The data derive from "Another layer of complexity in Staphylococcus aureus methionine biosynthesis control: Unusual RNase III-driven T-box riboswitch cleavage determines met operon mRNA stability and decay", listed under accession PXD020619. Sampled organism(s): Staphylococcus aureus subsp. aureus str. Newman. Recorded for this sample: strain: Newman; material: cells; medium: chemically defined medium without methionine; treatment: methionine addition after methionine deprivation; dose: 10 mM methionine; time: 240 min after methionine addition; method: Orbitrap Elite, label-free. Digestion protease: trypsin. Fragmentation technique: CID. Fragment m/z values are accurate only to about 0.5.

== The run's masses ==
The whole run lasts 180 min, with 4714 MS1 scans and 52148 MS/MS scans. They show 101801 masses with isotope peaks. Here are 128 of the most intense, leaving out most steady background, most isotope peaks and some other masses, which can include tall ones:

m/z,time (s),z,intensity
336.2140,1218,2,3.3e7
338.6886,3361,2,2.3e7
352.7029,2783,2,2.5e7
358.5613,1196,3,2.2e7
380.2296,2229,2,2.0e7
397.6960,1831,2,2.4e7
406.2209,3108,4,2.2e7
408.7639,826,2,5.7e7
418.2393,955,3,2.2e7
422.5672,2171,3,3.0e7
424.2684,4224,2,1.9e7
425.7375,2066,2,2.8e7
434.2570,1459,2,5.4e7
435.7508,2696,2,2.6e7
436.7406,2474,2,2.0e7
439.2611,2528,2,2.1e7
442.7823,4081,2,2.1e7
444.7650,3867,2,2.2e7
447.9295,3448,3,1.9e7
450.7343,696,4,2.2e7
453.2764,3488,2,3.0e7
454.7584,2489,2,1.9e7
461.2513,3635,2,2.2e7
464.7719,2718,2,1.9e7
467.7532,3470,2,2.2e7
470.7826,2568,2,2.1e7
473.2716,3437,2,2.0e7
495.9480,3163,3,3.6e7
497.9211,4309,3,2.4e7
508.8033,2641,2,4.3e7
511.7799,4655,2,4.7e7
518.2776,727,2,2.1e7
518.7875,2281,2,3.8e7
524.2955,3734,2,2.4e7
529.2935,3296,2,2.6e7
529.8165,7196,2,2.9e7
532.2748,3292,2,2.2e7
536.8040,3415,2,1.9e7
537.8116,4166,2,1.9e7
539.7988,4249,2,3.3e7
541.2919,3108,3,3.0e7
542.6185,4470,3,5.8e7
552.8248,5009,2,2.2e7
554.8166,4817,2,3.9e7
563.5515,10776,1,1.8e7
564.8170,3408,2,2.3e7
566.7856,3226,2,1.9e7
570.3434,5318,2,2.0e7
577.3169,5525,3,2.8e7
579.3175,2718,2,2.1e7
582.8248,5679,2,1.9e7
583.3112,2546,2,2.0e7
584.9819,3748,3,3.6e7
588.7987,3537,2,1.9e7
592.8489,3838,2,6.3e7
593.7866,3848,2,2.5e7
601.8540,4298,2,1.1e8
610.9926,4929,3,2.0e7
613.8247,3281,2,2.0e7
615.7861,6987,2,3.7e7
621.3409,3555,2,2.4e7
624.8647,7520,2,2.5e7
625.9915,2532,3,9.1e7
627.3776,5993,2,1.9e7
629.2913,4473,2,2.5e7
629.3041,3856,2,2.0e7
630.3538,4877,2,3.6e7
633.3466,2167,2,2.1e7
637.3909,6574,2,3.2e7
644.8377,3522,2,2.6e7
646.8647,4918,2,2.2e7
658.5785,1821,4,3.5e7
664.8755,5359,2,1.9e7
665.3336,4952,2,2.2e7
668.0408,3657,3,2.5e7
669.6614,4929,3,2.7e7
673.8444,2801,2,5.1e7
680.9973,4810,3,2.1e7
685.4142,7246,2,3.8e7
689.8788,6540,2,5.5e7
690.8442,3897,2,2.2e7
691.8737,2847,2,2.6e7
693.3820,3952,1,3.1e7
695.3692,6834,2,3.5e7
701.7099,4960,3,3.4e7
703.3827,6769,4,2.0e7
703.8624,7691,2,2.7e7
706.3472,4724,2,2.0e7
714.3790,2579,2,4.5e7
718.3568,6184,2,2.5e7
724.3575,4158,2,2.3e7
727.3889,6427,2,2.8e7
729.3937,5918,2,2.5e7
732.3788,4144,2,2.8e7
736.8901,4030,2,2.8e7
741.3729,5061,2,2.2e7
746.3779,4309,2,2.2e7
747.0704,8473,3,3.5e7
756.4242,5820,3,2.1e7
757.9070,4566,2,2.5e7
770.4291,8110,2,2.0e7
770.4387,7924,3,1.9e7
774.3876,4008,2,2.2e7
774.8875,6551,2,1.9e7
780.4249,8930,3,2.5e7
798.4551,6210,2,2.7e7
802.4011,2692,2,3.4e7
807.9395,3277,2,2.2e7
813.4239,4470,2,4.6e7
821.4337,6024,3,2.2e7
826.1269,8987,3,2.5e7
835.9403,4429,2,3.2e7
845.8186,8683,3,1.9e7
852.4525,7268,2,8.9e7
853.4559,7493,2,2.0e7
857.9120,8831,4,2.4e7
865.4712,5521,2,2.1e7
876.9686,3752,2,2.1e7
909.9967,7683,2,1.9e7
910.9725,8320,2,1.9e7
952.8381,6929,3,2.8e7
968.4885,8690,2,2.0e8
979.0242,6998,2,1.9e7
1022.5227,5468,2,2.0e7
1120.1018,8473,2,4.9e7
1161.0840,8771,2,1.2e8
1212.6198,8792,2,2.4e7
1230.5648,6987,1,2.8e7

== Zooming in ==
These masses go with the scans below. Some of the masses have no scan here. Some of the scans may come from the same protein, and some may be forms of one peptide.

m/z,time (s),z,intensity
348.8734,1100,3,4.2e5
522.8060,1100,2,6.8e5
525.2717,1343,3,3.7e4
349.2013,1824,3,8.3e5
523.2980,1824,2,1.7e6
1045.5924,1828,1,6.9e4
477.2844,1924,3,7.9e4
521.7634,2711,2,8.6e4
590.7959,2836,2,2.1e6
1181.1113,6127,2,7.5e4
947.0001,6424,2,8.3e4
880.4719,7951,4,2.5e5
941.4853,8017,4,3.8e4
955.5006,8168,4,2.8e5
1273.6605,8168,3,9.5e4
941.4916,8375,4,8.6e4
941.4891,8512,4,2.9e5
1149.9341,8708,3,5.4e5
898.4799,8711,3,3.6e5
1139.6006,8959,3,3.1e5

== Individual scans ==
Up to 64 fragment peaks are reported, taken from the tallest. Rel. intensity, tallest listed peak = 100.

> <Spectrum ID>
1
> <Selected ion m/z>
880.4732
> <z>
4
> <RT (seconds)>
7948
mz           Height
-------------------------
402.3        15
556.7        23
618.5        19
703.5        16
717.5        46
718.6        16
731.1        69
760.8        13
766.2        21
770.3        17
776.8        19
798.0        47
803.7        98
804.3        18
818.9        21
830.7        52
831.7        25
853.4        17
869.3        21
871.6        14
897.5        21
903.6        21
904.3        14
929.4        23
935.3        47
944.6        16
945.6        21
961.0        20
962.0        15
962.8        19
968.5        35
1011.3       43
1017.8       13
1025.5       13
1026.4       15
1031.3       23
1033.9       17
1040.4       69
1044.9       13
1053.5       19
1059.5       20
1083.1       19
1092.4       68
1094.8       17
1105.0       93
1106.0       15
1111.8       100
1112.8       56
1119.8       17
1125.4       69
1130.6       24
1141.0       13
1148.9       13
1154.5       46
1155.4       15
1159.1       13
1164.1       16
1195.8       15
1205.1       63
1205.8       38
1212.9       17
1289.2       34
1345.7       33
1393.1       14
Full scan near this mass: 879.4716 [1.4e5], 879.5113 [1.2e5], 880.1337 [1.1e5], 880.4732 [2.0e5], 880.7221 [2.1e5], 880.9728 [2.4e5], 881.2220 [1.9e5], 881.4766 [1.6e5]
Putative peptide: KEYAIVNLDQLNKFEDGTEVTPALLVESGVVK
Probability correct: 0.99
Ions assigned:
y4+ 402.3
y6+ 618.5
y7+ 717.5
y8+ 830.7
y11+ 1111.8
y11++ 556.7
y12+ 1212.9
b16++ 961.0
b18++ 1040.4
b19++ 1105.0
b20++ 1154.5
b21++ 1205.1
b21+++ 803.7
b24+++ 897.5
b27+++ 1011.3
b30+++ 1092.4
y11-NH3+ 1094.8
b18-H2O++ 1031.3
b15++ or a8+ 903.6
y12-NH3+ or b21-H2O++ 1195.8
y7+ isotope 718.6
y8+ isotope 831.7
y11+ isotope 1112.8

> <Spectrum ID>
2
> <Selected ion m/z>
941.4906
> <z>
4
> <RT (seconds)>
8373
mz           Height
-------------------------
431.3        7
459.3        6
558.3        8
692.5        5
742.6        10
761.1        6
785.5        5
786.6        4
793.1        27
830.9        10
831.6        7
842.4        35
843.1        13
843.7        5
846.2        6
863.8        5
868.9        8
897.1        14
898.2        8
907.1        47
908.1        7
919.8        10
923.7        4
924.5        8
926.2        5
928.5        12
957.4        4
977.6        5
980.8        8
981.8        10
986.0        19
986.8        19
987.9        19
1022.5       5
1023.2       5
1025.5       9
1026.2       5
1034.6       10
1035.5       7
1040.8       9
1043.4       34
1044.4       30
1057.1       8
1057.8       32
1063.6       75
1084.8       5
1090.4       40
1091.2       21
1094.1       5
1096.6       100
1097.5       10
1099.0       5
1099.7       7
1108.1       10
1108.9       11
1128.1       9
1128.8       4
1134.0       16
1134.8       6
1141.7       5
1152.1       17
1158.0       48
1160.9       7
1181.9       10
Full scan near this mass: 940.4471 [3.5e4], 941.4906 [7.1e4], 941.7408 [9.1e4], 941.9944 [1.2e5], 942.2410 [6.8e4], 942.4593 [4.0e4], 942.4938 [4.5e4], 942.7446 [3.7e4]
Putative peptide: EYAIVNLDQLNKFEDGTEVTPALLVESGVVKN(+0.98)EK
Probability correct: 0.85
Ions assigned:
y8++ 431.3
y14++ 742.6
y15++ 793.1
y16++ 842.4
y17++ 907.1
y18++ 957.4
y19++ 986.0
y20++ 1043.4
y21++ 1108.1
y22++ 1181.9
y28+++ 1025.5
y29+++ 1063.6
y30+++ 1096.6
y31+++ 1134.0
y32+++ 1158.0
b15++ 897.1
b18++ 1040.8
b19++ 1090.4
y20-H2O++ 1034.6
b4-H2O+ 459.3
b5-H2O+ 558.3
b10-H2O+ 1141.7

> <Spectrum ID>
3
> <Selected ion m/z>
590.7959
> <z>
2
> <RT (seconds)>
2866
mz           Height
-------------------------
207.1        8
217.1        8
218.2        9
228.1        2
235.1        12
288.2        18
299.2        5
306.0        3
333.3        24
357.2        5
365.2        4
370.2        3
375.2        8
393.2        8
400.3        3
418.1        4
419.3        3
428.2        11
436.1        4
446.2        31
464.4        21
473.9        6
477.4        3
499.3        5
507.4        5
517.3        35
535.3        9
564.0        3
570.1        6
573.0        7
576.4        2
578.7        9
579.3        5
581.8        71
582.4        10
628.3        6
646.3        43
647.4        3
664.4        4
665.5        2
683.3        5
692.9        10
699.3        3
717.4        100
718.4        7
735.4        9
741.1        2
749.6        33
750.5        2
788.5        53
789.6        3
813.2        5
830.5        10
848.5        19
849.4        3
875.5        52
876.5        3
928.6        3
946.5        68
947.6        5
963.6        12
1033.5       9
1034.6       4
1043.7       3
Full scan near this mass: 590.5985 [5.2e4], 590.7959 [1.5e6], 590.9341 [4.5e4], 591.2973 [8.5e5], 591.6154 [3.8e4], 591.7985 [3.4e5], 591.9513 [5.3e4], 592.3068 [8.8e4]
Putative peptide: FSASAAEAIDAK
Probability correct: 0.99
Ions assigned:
y2+ 218.2
y3+ 333.3
y5+ 517.3
y6+ 646.3
y7+ 717.4
y8+ 788.5
y9+ 875.5
y10+ 946.5
y10++ 473.9
y11+ 1033.5
b2+ 235.1
b4+ 393.2
b5+ 464.4
b6+ 535.3
b7+ 664.4
b8+ 735.4
b9+ 848.5
b10+ 963.6
y5-H2O+ 499.3
y7-H2O+ 699.3
b2-H2O+ 217.1
b3-H2O+ 288.2
b4-H2O+ 375.2
b9-H2O+ 830.5
a2+ 207.1
a4+ 365.2
y4+ or b5-H2O+ 446.2
p-H2O++ 581.8
y6+ isotope 647.4
b7+ isotope 665.5
y7+ isotope 718.4
y8+ isotope 789.6
b9+ isotope 849.4
y9+ isotope 876.5
y10+ isotope 947.6

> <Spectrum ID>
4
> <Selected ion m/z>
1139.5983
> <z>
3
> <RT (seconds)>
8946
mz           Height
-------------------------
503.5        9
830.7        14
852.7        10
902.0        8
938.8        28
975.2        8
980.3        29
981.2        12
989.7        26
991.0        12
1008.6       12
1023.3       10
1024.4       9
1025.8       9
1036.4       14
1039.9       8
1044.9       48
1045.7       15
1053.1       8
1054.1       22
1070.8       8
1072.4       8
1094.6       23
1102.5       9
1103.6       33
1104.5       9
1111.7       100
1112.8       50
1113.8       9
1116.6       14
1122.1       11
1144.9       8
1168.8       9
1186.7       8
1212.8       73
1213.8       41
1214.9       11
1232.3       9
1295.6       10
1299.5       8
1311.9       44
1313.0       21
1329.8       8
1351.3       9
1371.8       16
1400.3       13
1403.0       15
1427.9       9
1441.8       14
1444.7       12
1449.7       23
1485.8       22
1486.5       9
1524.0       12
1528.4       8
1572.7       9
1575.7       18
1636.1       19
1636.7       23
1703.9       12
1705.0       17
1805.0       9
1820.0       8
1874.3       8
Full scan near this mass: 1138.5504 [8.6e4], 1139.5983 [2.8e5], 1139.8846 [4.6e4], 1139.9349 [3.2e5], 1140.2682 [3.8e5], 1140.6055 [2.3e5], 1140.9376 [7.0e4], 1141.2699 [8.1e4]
Putative peptide: (+26.02)-EYAIVNLDQLNKFEDGTEVTPALLVESGVVK
Probability correct: 0.30
Ions assigned:
y8+ 830.7
y11+ 1111.7
y12+ 1212.8
y13+ 1311.9
y21++ 1116.6
b4+ 503.5
b9+ 1072.4
b12+ 1427.9
b14+ 1703.9
b14++ 852.7
b16++ 938.8
b25++ 1400.3
b30++ 1636.1
b17-H2O++ 980.3
b18-H2O++ or b18-NH3++ 1044.9
y11+ isotope 1112.8
y12+ isotope 1213.8
y13+ isotope 1313.0

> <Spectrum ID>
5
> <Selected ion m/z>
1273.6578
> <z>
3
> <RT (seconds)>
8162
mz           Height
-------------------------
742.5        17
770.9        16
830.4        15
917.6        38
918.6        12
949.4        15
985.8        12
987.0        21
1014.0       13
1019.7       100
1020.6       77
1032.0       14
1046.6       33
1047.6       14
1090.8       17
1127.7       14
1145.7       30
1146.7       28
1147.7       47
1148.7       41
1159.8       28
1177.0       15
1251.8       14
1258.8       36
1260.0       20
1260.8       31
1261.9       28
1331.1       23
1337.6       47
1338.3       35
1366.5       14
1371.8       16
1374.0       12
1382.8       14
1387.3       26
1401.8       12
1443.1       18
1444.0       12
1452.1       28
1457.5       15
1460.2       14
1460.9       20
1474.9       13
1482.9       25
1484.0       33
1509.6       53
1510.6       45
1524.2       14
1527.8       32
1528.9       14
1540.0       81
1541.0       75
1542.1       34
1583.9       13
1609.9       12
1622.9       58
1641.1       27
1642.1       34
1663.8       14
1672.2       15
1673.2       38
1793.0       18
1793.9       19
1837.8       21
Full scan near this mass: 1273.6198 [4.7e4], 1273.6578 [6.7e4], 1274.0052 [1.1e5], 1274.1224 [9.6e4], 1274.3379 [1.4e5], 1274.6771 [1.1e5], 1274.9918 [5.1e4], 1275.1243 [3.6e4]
Putative peptide: EYAIVNLDQLNKFEDGTEVTPALLVESGVVK(+57.02)NEK
Probability correct: 0.45
Other possibilities: EYAIVNLDQLNKFEDGTEVTPALLVESGVVKNE(+57.02)K, 0.20
Ions assigned under the best match:
y8+ 917.6
y10+ 1145.7
y11+ 1258.8
y12+ 1371.8
y14+ 1540.0
y15+ 1641.1
y18++ 985.8
y19++ 1014.0
y24++ 1331.1
y30++ 1672.2
b10+ 1159.8
b12+ 1401.8
b15+ 1793.0
b24++ 1337.6
b26++ 1452.1
b28++ 1524.2
y9+ or b9+ 1046.6
y25++ or b25++ 1387.3
y11+ isotope 1260.0
y14+ isotope 1541.0
y15+ isotope 1642.1
b15+ isotope 1793.9

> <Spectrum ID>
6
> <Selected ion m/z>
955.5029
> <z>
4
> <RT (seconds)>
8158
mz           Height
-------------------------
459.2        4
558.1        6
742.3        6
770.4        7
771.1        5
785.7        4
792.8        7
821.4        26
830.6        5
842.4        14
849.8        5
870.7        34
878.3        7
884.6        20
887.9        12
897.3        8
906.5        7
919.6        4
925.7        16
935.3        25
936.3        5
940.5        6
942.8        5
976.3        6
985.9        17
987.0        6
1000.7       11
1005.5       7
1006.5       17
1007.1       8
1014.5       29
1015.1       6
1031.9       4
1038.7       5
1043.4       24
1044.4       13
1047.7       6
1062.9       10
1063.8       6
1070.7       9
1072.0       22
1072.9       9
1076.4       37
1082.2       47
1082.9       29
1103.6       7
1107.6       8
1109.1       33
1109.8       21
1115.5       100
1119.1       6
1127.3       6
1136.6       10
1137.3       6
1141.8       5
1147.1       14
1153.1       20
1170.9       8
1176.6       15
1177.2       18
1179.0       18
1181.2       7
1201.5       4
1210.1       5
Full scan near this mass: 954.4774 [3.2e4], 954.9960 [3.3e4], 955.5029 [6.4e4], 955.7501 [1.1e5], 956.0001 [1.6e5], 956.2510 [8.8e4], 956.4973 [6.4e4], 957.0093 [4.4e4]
Putative peptide: EYAIVNLDQLNK(+57.02)FEDGTEVTPALLVESGVVKNEK
Probability correct: 0.10
Other possibilities: EYAIVNLD(+57.02)QLNKFEDGTEVTPALLVESGVVKNEK, 0.10; EYAIVNLDQLNKFEDGTEVTPALLVESGVVK(+57.02)NEK, 0.05
Ions assigned under the best match:
y17++ 906.5
y19++ 985.9
y20++ 1043.4
y21++ 1107.6
y22++ 1181.2
y27+++ 1006.5
y29+++ 1082.2
b15++ 925.7
b4-H2O+ 459.2
y8-H2O+ or y16++ 842.4

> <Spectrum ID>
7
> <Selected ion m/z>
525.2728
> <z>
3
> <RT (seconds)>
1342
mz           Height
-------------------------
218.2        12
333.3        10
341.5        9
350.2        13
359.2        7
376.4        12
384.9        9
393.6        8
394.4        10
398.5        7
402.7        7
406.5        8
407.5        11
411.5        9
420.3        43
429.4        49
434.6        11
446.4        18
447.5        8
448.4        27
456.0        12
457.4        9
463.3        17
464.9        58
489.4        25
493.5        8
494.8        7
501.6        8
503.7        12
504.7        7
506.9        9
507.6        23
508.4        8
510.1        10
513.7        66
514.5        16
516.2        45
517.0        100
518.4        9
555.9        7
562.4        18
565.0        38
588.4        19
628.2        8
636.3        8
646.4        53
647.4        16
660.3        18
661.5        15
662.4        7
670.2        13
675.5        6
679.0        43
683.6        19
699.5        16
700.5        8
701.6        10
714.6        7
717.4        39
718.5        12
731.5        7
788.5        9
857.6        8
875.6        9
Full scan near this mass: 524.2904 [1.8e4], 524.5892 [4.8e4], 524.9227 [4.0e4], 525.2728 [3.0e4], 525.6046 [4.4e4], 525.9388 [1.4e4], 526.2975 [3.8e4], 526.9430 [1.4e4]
Putative peptide: AHK(+57.02)FSASAAEAIDAK
Probability correct: 0.30
Other possibilities: (+57.02)-AHKFSASAAEAIDAK, 0.30; AH(+57.02)KFSASAAEAIDAK, 0.15
Ions assigned under the best match:
y2+ 218.2
y3+ 333.3
y4+ 446.4
y6+ 646.4
y7+ 717.4
y7++ 359.2
y8+ 788.5
y9+ 875.6
y13++ 683.6
b3+ 394.4
b6+ 699.5
b7++ 393.6
b8+ 857.6
b8++ 429.4
b9++ 464.9
b11++ 565.0
b13++ 679.0
b14++ 714.6
b7-H2O++ 384.9
b8-H2O++ 420.3
b11-H2O++ 555.9
b9-H2O++ or y13+++ 456.0
y11++ or y5+ 517.0
y4+ isotope 447.5
y6+ isotope 647.4
b6+ isotope 700.5
y7+ isotope 718.5

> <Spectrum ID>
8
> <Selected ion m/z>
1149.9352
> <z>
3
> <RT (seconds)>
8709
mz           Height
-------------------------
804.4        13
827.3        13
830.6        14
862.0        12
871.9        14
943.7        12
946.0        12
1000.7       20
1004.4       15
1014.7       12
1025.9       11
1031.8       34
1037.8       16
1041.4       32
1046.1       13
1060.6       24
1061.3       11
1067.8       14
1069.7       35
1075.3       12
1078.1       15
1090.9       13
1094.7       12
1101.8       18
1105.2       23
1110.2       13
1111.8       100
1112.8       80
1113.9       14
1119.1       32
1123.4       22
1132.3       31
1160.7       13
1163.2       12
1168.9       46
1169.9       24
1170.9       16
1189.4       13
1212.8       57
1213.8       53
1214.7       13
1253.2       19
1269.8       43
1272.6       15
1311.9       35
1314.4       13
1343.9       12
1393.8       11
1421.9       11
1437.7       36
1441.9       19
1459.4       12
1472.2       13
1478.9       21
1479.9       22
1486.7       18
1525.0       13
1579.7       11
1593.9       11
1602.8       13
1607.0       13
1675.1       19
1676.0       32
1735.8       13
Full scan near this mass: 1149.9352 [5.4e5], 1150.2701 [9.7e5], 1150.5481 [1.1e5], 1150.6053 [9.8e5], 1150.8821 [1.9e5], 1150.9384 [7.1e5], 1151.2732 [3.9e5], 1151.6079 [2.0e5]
Putative peptide: unidentified

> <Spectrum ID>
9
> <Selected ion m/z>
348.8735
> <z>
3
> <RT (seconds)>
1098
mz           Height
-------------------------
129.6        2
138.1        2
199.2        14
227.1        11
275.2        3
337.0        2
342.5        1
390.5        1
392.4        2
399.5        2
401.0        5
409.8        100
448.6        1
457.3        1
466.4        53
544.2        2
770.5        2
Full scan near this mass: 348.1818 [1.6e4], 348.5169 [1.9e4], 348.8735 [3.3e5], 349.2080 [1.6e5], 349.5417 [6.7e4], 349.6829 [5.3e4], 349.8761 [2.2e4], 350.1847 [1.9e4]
Putative peptide: ILGNGSLDKK
Probability correct: 0.90
Ions assigned:
y2+ 275.2
y8++ 409.8
y9++ 466.4
b2+ 227.1
b8+ 770.5
y8-H2O++ 401.0
a2+ 199.2

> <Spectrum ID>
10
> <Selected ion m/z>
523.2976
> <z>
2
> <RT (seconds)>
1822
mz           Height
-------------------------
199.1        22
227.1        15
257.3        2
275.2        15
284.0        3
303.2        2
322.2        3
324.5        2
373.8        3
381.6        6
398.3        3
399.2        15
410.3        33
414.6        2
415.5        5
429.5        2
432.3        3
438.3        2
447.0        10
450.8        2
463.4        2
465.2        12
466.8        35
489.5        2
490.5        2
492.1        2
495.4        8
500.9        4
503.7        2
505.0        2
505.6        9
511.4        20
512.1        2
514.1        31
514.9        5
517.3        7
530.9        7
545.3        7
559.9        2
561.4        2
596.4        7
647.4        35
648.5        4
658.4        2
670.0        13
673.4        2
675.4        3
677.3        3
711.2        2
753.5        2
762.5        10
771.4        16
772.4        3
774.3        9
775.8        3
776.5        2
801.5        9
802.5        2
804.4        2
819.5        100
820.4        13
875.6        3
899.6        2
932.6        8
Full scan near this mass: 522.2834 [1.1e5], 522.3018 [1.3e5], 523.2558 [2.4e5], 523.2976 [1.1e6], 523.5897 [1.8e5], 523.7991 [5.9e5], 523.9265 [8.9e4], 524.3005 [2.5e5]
Compared with scan 9, this peptide measures about 0.98 Da heavier. Shared peaks include scan 9's b2+, y2+, y8++ and y9++.
Putative peptide: ILGN(+0.98)GSLDKK
Probability correct: 0.98
Ions assigned:
y2+ 275.2
y6+ 647.4
y7+ 762.5
y8+ 819.5
y8++ 410.3
y9+ 932.6
y9++ 466.8
b2+ 227.1
b4+ 399.2
b8+ 771.4
y8-H2O+ 801.5
b5-H2O+ 438.3
a2+ 199.1
p-H2O++ 514.1
y6+ isotope 648.5
b8+ isotope 772.4
y8-H2O+ isotope 802.5
y8+ isotope 820.4

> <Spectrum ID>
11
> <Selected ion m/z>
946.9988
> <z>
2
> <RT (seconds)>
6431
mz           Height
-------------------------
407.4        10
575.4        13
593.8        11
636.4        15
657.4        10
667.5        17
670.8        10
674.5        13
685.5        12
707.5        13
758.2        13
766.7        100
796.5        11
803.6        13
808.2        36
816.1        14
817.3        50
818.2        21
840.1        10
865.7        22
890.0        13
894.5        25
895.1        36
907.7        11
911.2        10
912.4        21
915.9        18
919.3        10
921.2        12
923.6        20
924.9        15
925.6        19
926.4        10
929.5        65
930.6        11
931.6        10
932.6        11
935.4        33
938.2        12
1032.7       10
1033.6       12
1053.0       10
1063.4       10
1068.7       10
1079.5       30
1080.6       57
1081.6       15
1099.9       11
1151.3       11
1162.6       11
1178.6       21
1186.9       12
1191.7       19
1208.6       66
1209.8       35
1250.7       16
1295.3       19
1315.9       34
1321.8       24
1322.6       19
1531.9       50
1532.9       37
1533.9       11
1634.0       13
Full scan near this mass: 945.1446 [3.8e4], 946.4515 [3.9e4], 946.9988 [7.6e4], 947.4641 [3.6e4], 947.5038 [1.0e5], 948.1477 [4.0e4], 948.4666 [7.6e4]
Putative peptide: YPTPLIQMNQATQFIK
Probability correct: 0.99
Ions assigned:
y3+ 407.4
y5+ 636.4
y6+ 707.5
y9+ 1080.6
y10+ 1208.6
y11+ 1321.8
y13+ 1531.9
y13++ 766.7
y14++ 817.3
y15++ 865.7
b6+ 685.5
b14+ 1634.0
y8-NH3+ 932.6
y10-NH3+ 1191.7
y14-H2O++ 808.2
b6-H2O+ 667.5
b7-NH3+ 796.5
a6+ 657.4
p-H2O++ 938.2
y9+ isotope 1081.6
y10+ isotope 1209.8
y11+ isotope 1322.6
y13+ isotope 1532.9

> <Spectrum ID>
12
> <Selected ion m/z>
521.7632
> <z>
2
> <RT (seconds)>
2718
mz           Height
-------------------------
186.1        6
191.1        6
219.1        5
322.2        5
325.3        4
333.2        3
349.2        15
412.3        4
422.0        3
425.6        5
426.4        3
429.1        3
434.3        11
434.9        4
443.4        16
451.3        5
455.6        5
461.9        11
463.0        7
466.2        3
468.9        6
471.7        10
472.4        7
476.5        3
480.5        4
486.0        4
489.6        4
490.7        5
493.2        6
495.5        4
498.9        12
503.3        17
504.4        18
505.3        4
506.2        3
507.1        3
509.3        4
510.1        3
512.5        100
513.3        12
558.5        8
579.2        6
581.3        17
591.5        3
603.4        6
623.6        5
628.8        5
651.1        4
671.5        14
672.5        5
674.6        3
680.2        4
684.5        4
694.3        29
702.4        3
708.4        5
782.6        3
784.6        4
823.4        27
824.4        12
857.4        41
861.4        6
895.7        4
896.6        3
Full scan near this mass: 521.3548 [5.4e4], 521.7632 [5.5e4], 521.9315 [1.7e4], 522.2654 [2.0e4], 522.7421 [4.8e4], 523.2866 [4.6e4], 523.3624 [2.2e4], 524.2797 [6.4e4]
Putative peptide: NAYIFTGEK
Probability correct: 0.99
Ions assigned:
y3+ 333.2
y4+ 434.3
y5+ 581.3
y6+ 694.3
y7+ 857.4
b2+ 186.1
b3+ 349.2
p-H2O++ 512.5

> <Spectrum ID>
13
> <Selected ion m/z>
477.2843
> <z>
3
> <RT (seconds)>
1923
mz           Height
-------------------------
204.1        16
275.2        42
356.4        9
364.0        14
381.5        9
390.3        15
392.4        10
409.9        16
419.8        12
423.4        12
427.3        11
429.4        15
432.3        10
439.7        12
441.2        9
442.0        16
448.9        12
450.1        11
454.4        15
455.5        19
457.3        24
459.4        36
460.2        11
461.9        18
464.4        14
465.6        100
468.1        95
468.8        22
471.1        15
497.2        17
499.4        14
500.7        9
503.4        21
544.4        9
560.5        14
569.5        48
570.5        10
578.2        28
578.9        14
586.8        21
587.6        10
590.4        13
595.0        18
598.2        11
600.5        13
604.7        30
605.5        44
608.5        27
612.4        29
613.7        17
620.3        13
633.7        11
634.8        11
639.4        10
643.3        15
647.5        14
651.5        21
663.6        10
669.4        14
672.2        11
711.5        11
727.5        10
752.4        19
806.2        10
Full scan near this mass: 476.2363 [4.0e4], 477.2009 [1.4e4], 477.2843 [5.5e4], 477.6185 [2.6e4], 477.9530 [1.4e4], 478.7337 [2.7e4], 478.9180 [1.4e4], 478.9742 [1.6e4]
Against scan 9, this peptide measures about 385.23 Da heavier. Shared peaks include scan 9's y2+ and y8++. Shifted by that mass: scan 9's b2+ to 612.4 (b6+ here).
Putative peptide: SGIKILGNGSLDKK
Probability correct: 0.99
Ions assigned:
y2+ 275.2
y3+ 390.3
y4+ 503.4
y5+ 590.4
y6+ 647.5
y7++ 381.5
y8++ 409.9
y11++ 586.8
y13++ 672.2
b5+ 499.4
b6+ 612.4
b7+ 669.4
b8++ 392.4
b10++ 464.4
b12-H2O++ 569.5

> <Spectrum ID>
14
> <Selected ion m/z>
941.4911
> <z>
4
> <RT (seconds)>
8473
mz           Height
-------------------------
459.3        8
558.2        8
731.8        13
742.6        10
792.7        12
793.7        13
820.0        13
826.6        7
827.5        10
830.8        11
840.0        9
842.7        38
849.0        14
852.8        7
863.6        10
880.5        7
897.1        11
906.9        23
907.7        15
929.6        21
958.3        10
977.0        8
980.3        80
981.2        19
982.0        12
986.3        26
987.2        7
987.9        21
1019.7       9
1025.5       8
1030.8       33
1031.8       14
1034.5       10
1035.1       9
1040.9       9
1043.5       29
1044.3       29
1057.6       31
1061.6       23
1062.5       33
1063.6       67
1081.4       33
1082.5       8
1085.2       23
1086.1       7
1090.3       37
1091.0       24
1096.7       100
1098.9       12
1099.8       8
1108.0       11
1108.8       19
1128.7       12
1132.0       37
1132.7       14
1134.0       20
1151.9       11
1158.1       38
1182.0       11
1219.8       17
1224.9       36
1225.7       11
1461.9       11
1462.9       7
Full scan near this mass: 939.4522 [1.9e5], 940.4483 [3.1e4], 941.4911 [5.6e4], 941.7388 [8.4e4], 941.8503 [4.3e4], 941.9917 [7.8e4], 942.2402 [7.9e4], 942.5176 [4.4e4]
Same precursor as scan 2, but 2 min later. Shared peaks include scan 2's y19++, y20++, y21++, y22++, y28+++, y29+++, y30+++ and y32+++.
Putative peptide: EYAIVNLDQLNKFEDGTEVTPALLVESGVVKN(+0.98)EK
Probability correct: 0.70
Ions assigned:
y14++ 742.6
y16++ 842.7
y19++ 986.3
y20++ 1043.5
y21++ 1108.0
y22++ 1182.0
y28+++ 1025.5
y29+++ 1063.6
y30+++ 1096.7
y32+++ 1158.1
b15++ 897.1
b18++ 1040.9
b19++ 1090.3
b22++ 1224.9
b4-H2O+ 459.3
b5-H2O+ 558.2
y17++ or y25+++ 906.9

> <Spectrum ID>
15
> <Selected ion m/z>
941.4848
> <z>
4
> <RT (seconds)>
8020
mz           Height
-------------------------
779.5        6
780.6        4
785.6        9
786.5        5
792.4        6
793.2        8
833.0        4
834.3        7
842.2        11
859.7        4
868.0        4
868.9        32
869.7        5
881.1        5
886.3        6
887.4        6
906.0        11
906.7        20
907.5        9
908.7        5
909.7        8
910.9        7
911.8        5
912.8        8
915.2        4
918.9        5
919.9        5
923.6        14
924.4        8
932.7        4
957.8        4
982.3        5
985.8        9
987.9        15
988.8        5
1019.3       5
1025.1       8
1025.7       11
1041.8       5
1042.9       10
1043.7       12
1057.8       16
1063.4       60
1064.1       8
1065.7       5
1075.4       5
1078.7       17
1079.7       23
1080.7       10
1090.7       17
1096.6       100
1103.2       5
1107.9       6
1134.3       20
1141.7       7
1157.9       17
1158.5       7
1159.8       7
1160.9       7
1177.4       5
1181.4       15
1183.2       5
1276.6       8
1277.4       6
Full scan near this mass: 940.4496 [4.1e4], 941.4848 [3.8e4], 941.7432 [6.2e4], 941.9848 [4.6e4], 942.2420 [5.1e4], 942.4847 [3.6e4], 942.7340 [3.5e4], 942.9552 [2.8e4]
Putative peptide: ANGVSNFTLDQLKEANKDGYVDVVQLEYNLLHR
Probability correct: 0.40
Other possibilities: EYAIVNLDQLN(+0.98)KFEDGTEVTPALLVESGVVKNEK, 0.05
Ions assigned under the best match:
y8+ 1057.8
y15++ or y23-H2O+++ 909.7

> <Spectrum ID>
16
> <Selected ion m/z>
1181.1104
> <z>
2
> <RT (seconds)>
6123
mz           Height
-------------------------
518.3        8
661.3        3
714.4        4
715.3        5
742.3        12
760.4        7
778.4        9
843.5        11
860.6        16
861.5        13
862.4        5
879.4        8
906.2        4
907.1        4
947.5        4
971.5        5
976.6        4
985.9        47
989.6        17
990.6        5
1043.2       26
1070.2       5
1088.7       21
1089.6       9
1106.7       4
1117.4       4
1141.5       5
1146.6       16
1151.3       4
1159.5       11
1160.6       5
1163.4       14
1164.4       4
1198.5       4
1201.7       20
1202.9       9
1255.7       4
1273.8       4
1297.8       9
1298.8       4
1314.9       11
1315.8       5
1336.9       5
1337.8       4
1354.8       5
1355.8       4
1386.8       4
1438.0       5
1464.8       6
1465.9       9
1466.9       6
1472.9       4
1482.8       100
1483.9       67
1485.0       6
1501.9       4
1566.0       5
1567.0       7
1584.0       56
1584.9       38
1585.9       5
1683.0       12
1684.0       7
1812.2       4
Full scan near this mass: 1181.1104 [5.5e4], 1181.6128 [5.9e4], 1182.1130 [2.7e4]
Relative to scan 2, the neutral mass is about 1401.73 Da lighter. Recurring here: that scan's y14++, y19++ and y20++.
Putative peptide: FEDGTEVTPALLVESGVVKNEK
Probability correct: 0.99
Ions assigned:
y4+ 518.3
y8+ 860.6
y9+ 989.6
y10+ 1088.7
y11+ 1201.7
y12+ 1314.9
y14+ 1482.8
y14++ 742.3
y15+ 1584.0
y16+ 1683.0
y17+ 1812.2
y19++ 985.9
y20++ 1043.2
b7+ 778.4
b8+ 879.4
b11+ 1160.6
b12+ 1273.8
b14+ 1501.9
y8-NH3+ 843.5
y9-H2O+ 971.5
y12-NH3+ 1297.8
y14-NH3+ 1465.9
y15-H2O+ 1566.0
y15-NH3+ 1567.0
b6-H2O+ 661.3
b7-H2O+ 760.4
b12-H2O+ 1255.7
b13-H2O+ 1354.8
y9+ isotope 990.6
y10+ isotope 1089.6
y12-NH3+ isotope 1298.8
y12+ isotope 1315.8
y14-NH3+ isotope 1466.9
y14+ isotope 1483.9
y15+ isotope 1584.9
y16+ isotope 1684.0

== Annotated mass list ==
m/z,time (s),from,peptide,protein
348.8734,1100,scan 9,ILGNGSLDKK,rplO
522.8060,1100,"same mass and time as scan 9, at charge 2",ILGNGSLDKK,rplO
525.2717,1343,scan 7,AHK(+57.02)FSASAAEAIDAK (only a guess),"rplO, if the peptide is right"
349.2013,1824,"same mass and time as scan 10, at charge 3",ILGN(+0.98)GSLDKK,rplO
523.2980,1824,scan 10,ILGN(+0.98)GSLDKK,rplO
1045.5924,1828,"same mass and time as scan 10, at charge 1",ILGN(+0.98)GSLDKK,rplO
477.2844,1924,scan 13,SGIKILGNGSLDKK,rplO
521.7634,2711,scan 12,NAYIFTGEK,holA
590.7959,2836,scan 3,FSASAAEAIDAK,rplO
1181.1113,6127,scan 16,FEDGTEVTPALLVESGVVKNEK,rplO
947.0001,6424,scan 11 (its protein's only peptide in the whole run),YPTPLIQMNQATQFIK,Lipase LipA (A0A168JT00) (rests on one peptide)
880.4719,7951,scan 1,KEYAIVNLDQLNKFEDGTEVTPALLVESGVVK,rplO
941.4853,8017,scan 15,ANGVSNFTLDQLKEANKDGYVDVVQLEYNLLHR (only a guess),-
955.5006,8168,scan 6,EYAIVNLDQLNK(+57.02)FEDGTEVTPALLVESGVVKNEK (only a guess),"rplO, if the peptide is right"
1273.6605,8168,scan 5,EYAIVNLDQLNKFEDGTEVTPALLVESGVVK(+57.02)NEK (only a guess),"rplO, if the peptide is right"
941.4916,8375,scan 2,EYAIVNLDQLNKFEDGTEVTPALLVESGVVKN(+0.98)EK,rplO
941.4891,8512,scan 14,EYAIVNLDQLNKFEDGTEVTPALLVESGVVKN(+0.98)EK (uncertain),"rplO, if the peptide is right"
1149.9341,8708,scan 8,unlabelled,-
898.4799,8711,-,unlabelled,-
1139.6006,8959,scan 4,(+26.02)-EYAIVNLDQLNKFEDGTEVTPALLVESGVVK (only a guess),"rplO, if the peptide is right"

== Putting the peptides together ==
- Scans 1, 2, 3, 9, 10, 13 and 16: 6 peptides of Large ribosomal subunit protein uL15 (rplO, A6QJ73). These scans cover residues 72-120 and 128-139 of its 146 residues. Scans 4, 5, 6, 7 and 14 may belong here too.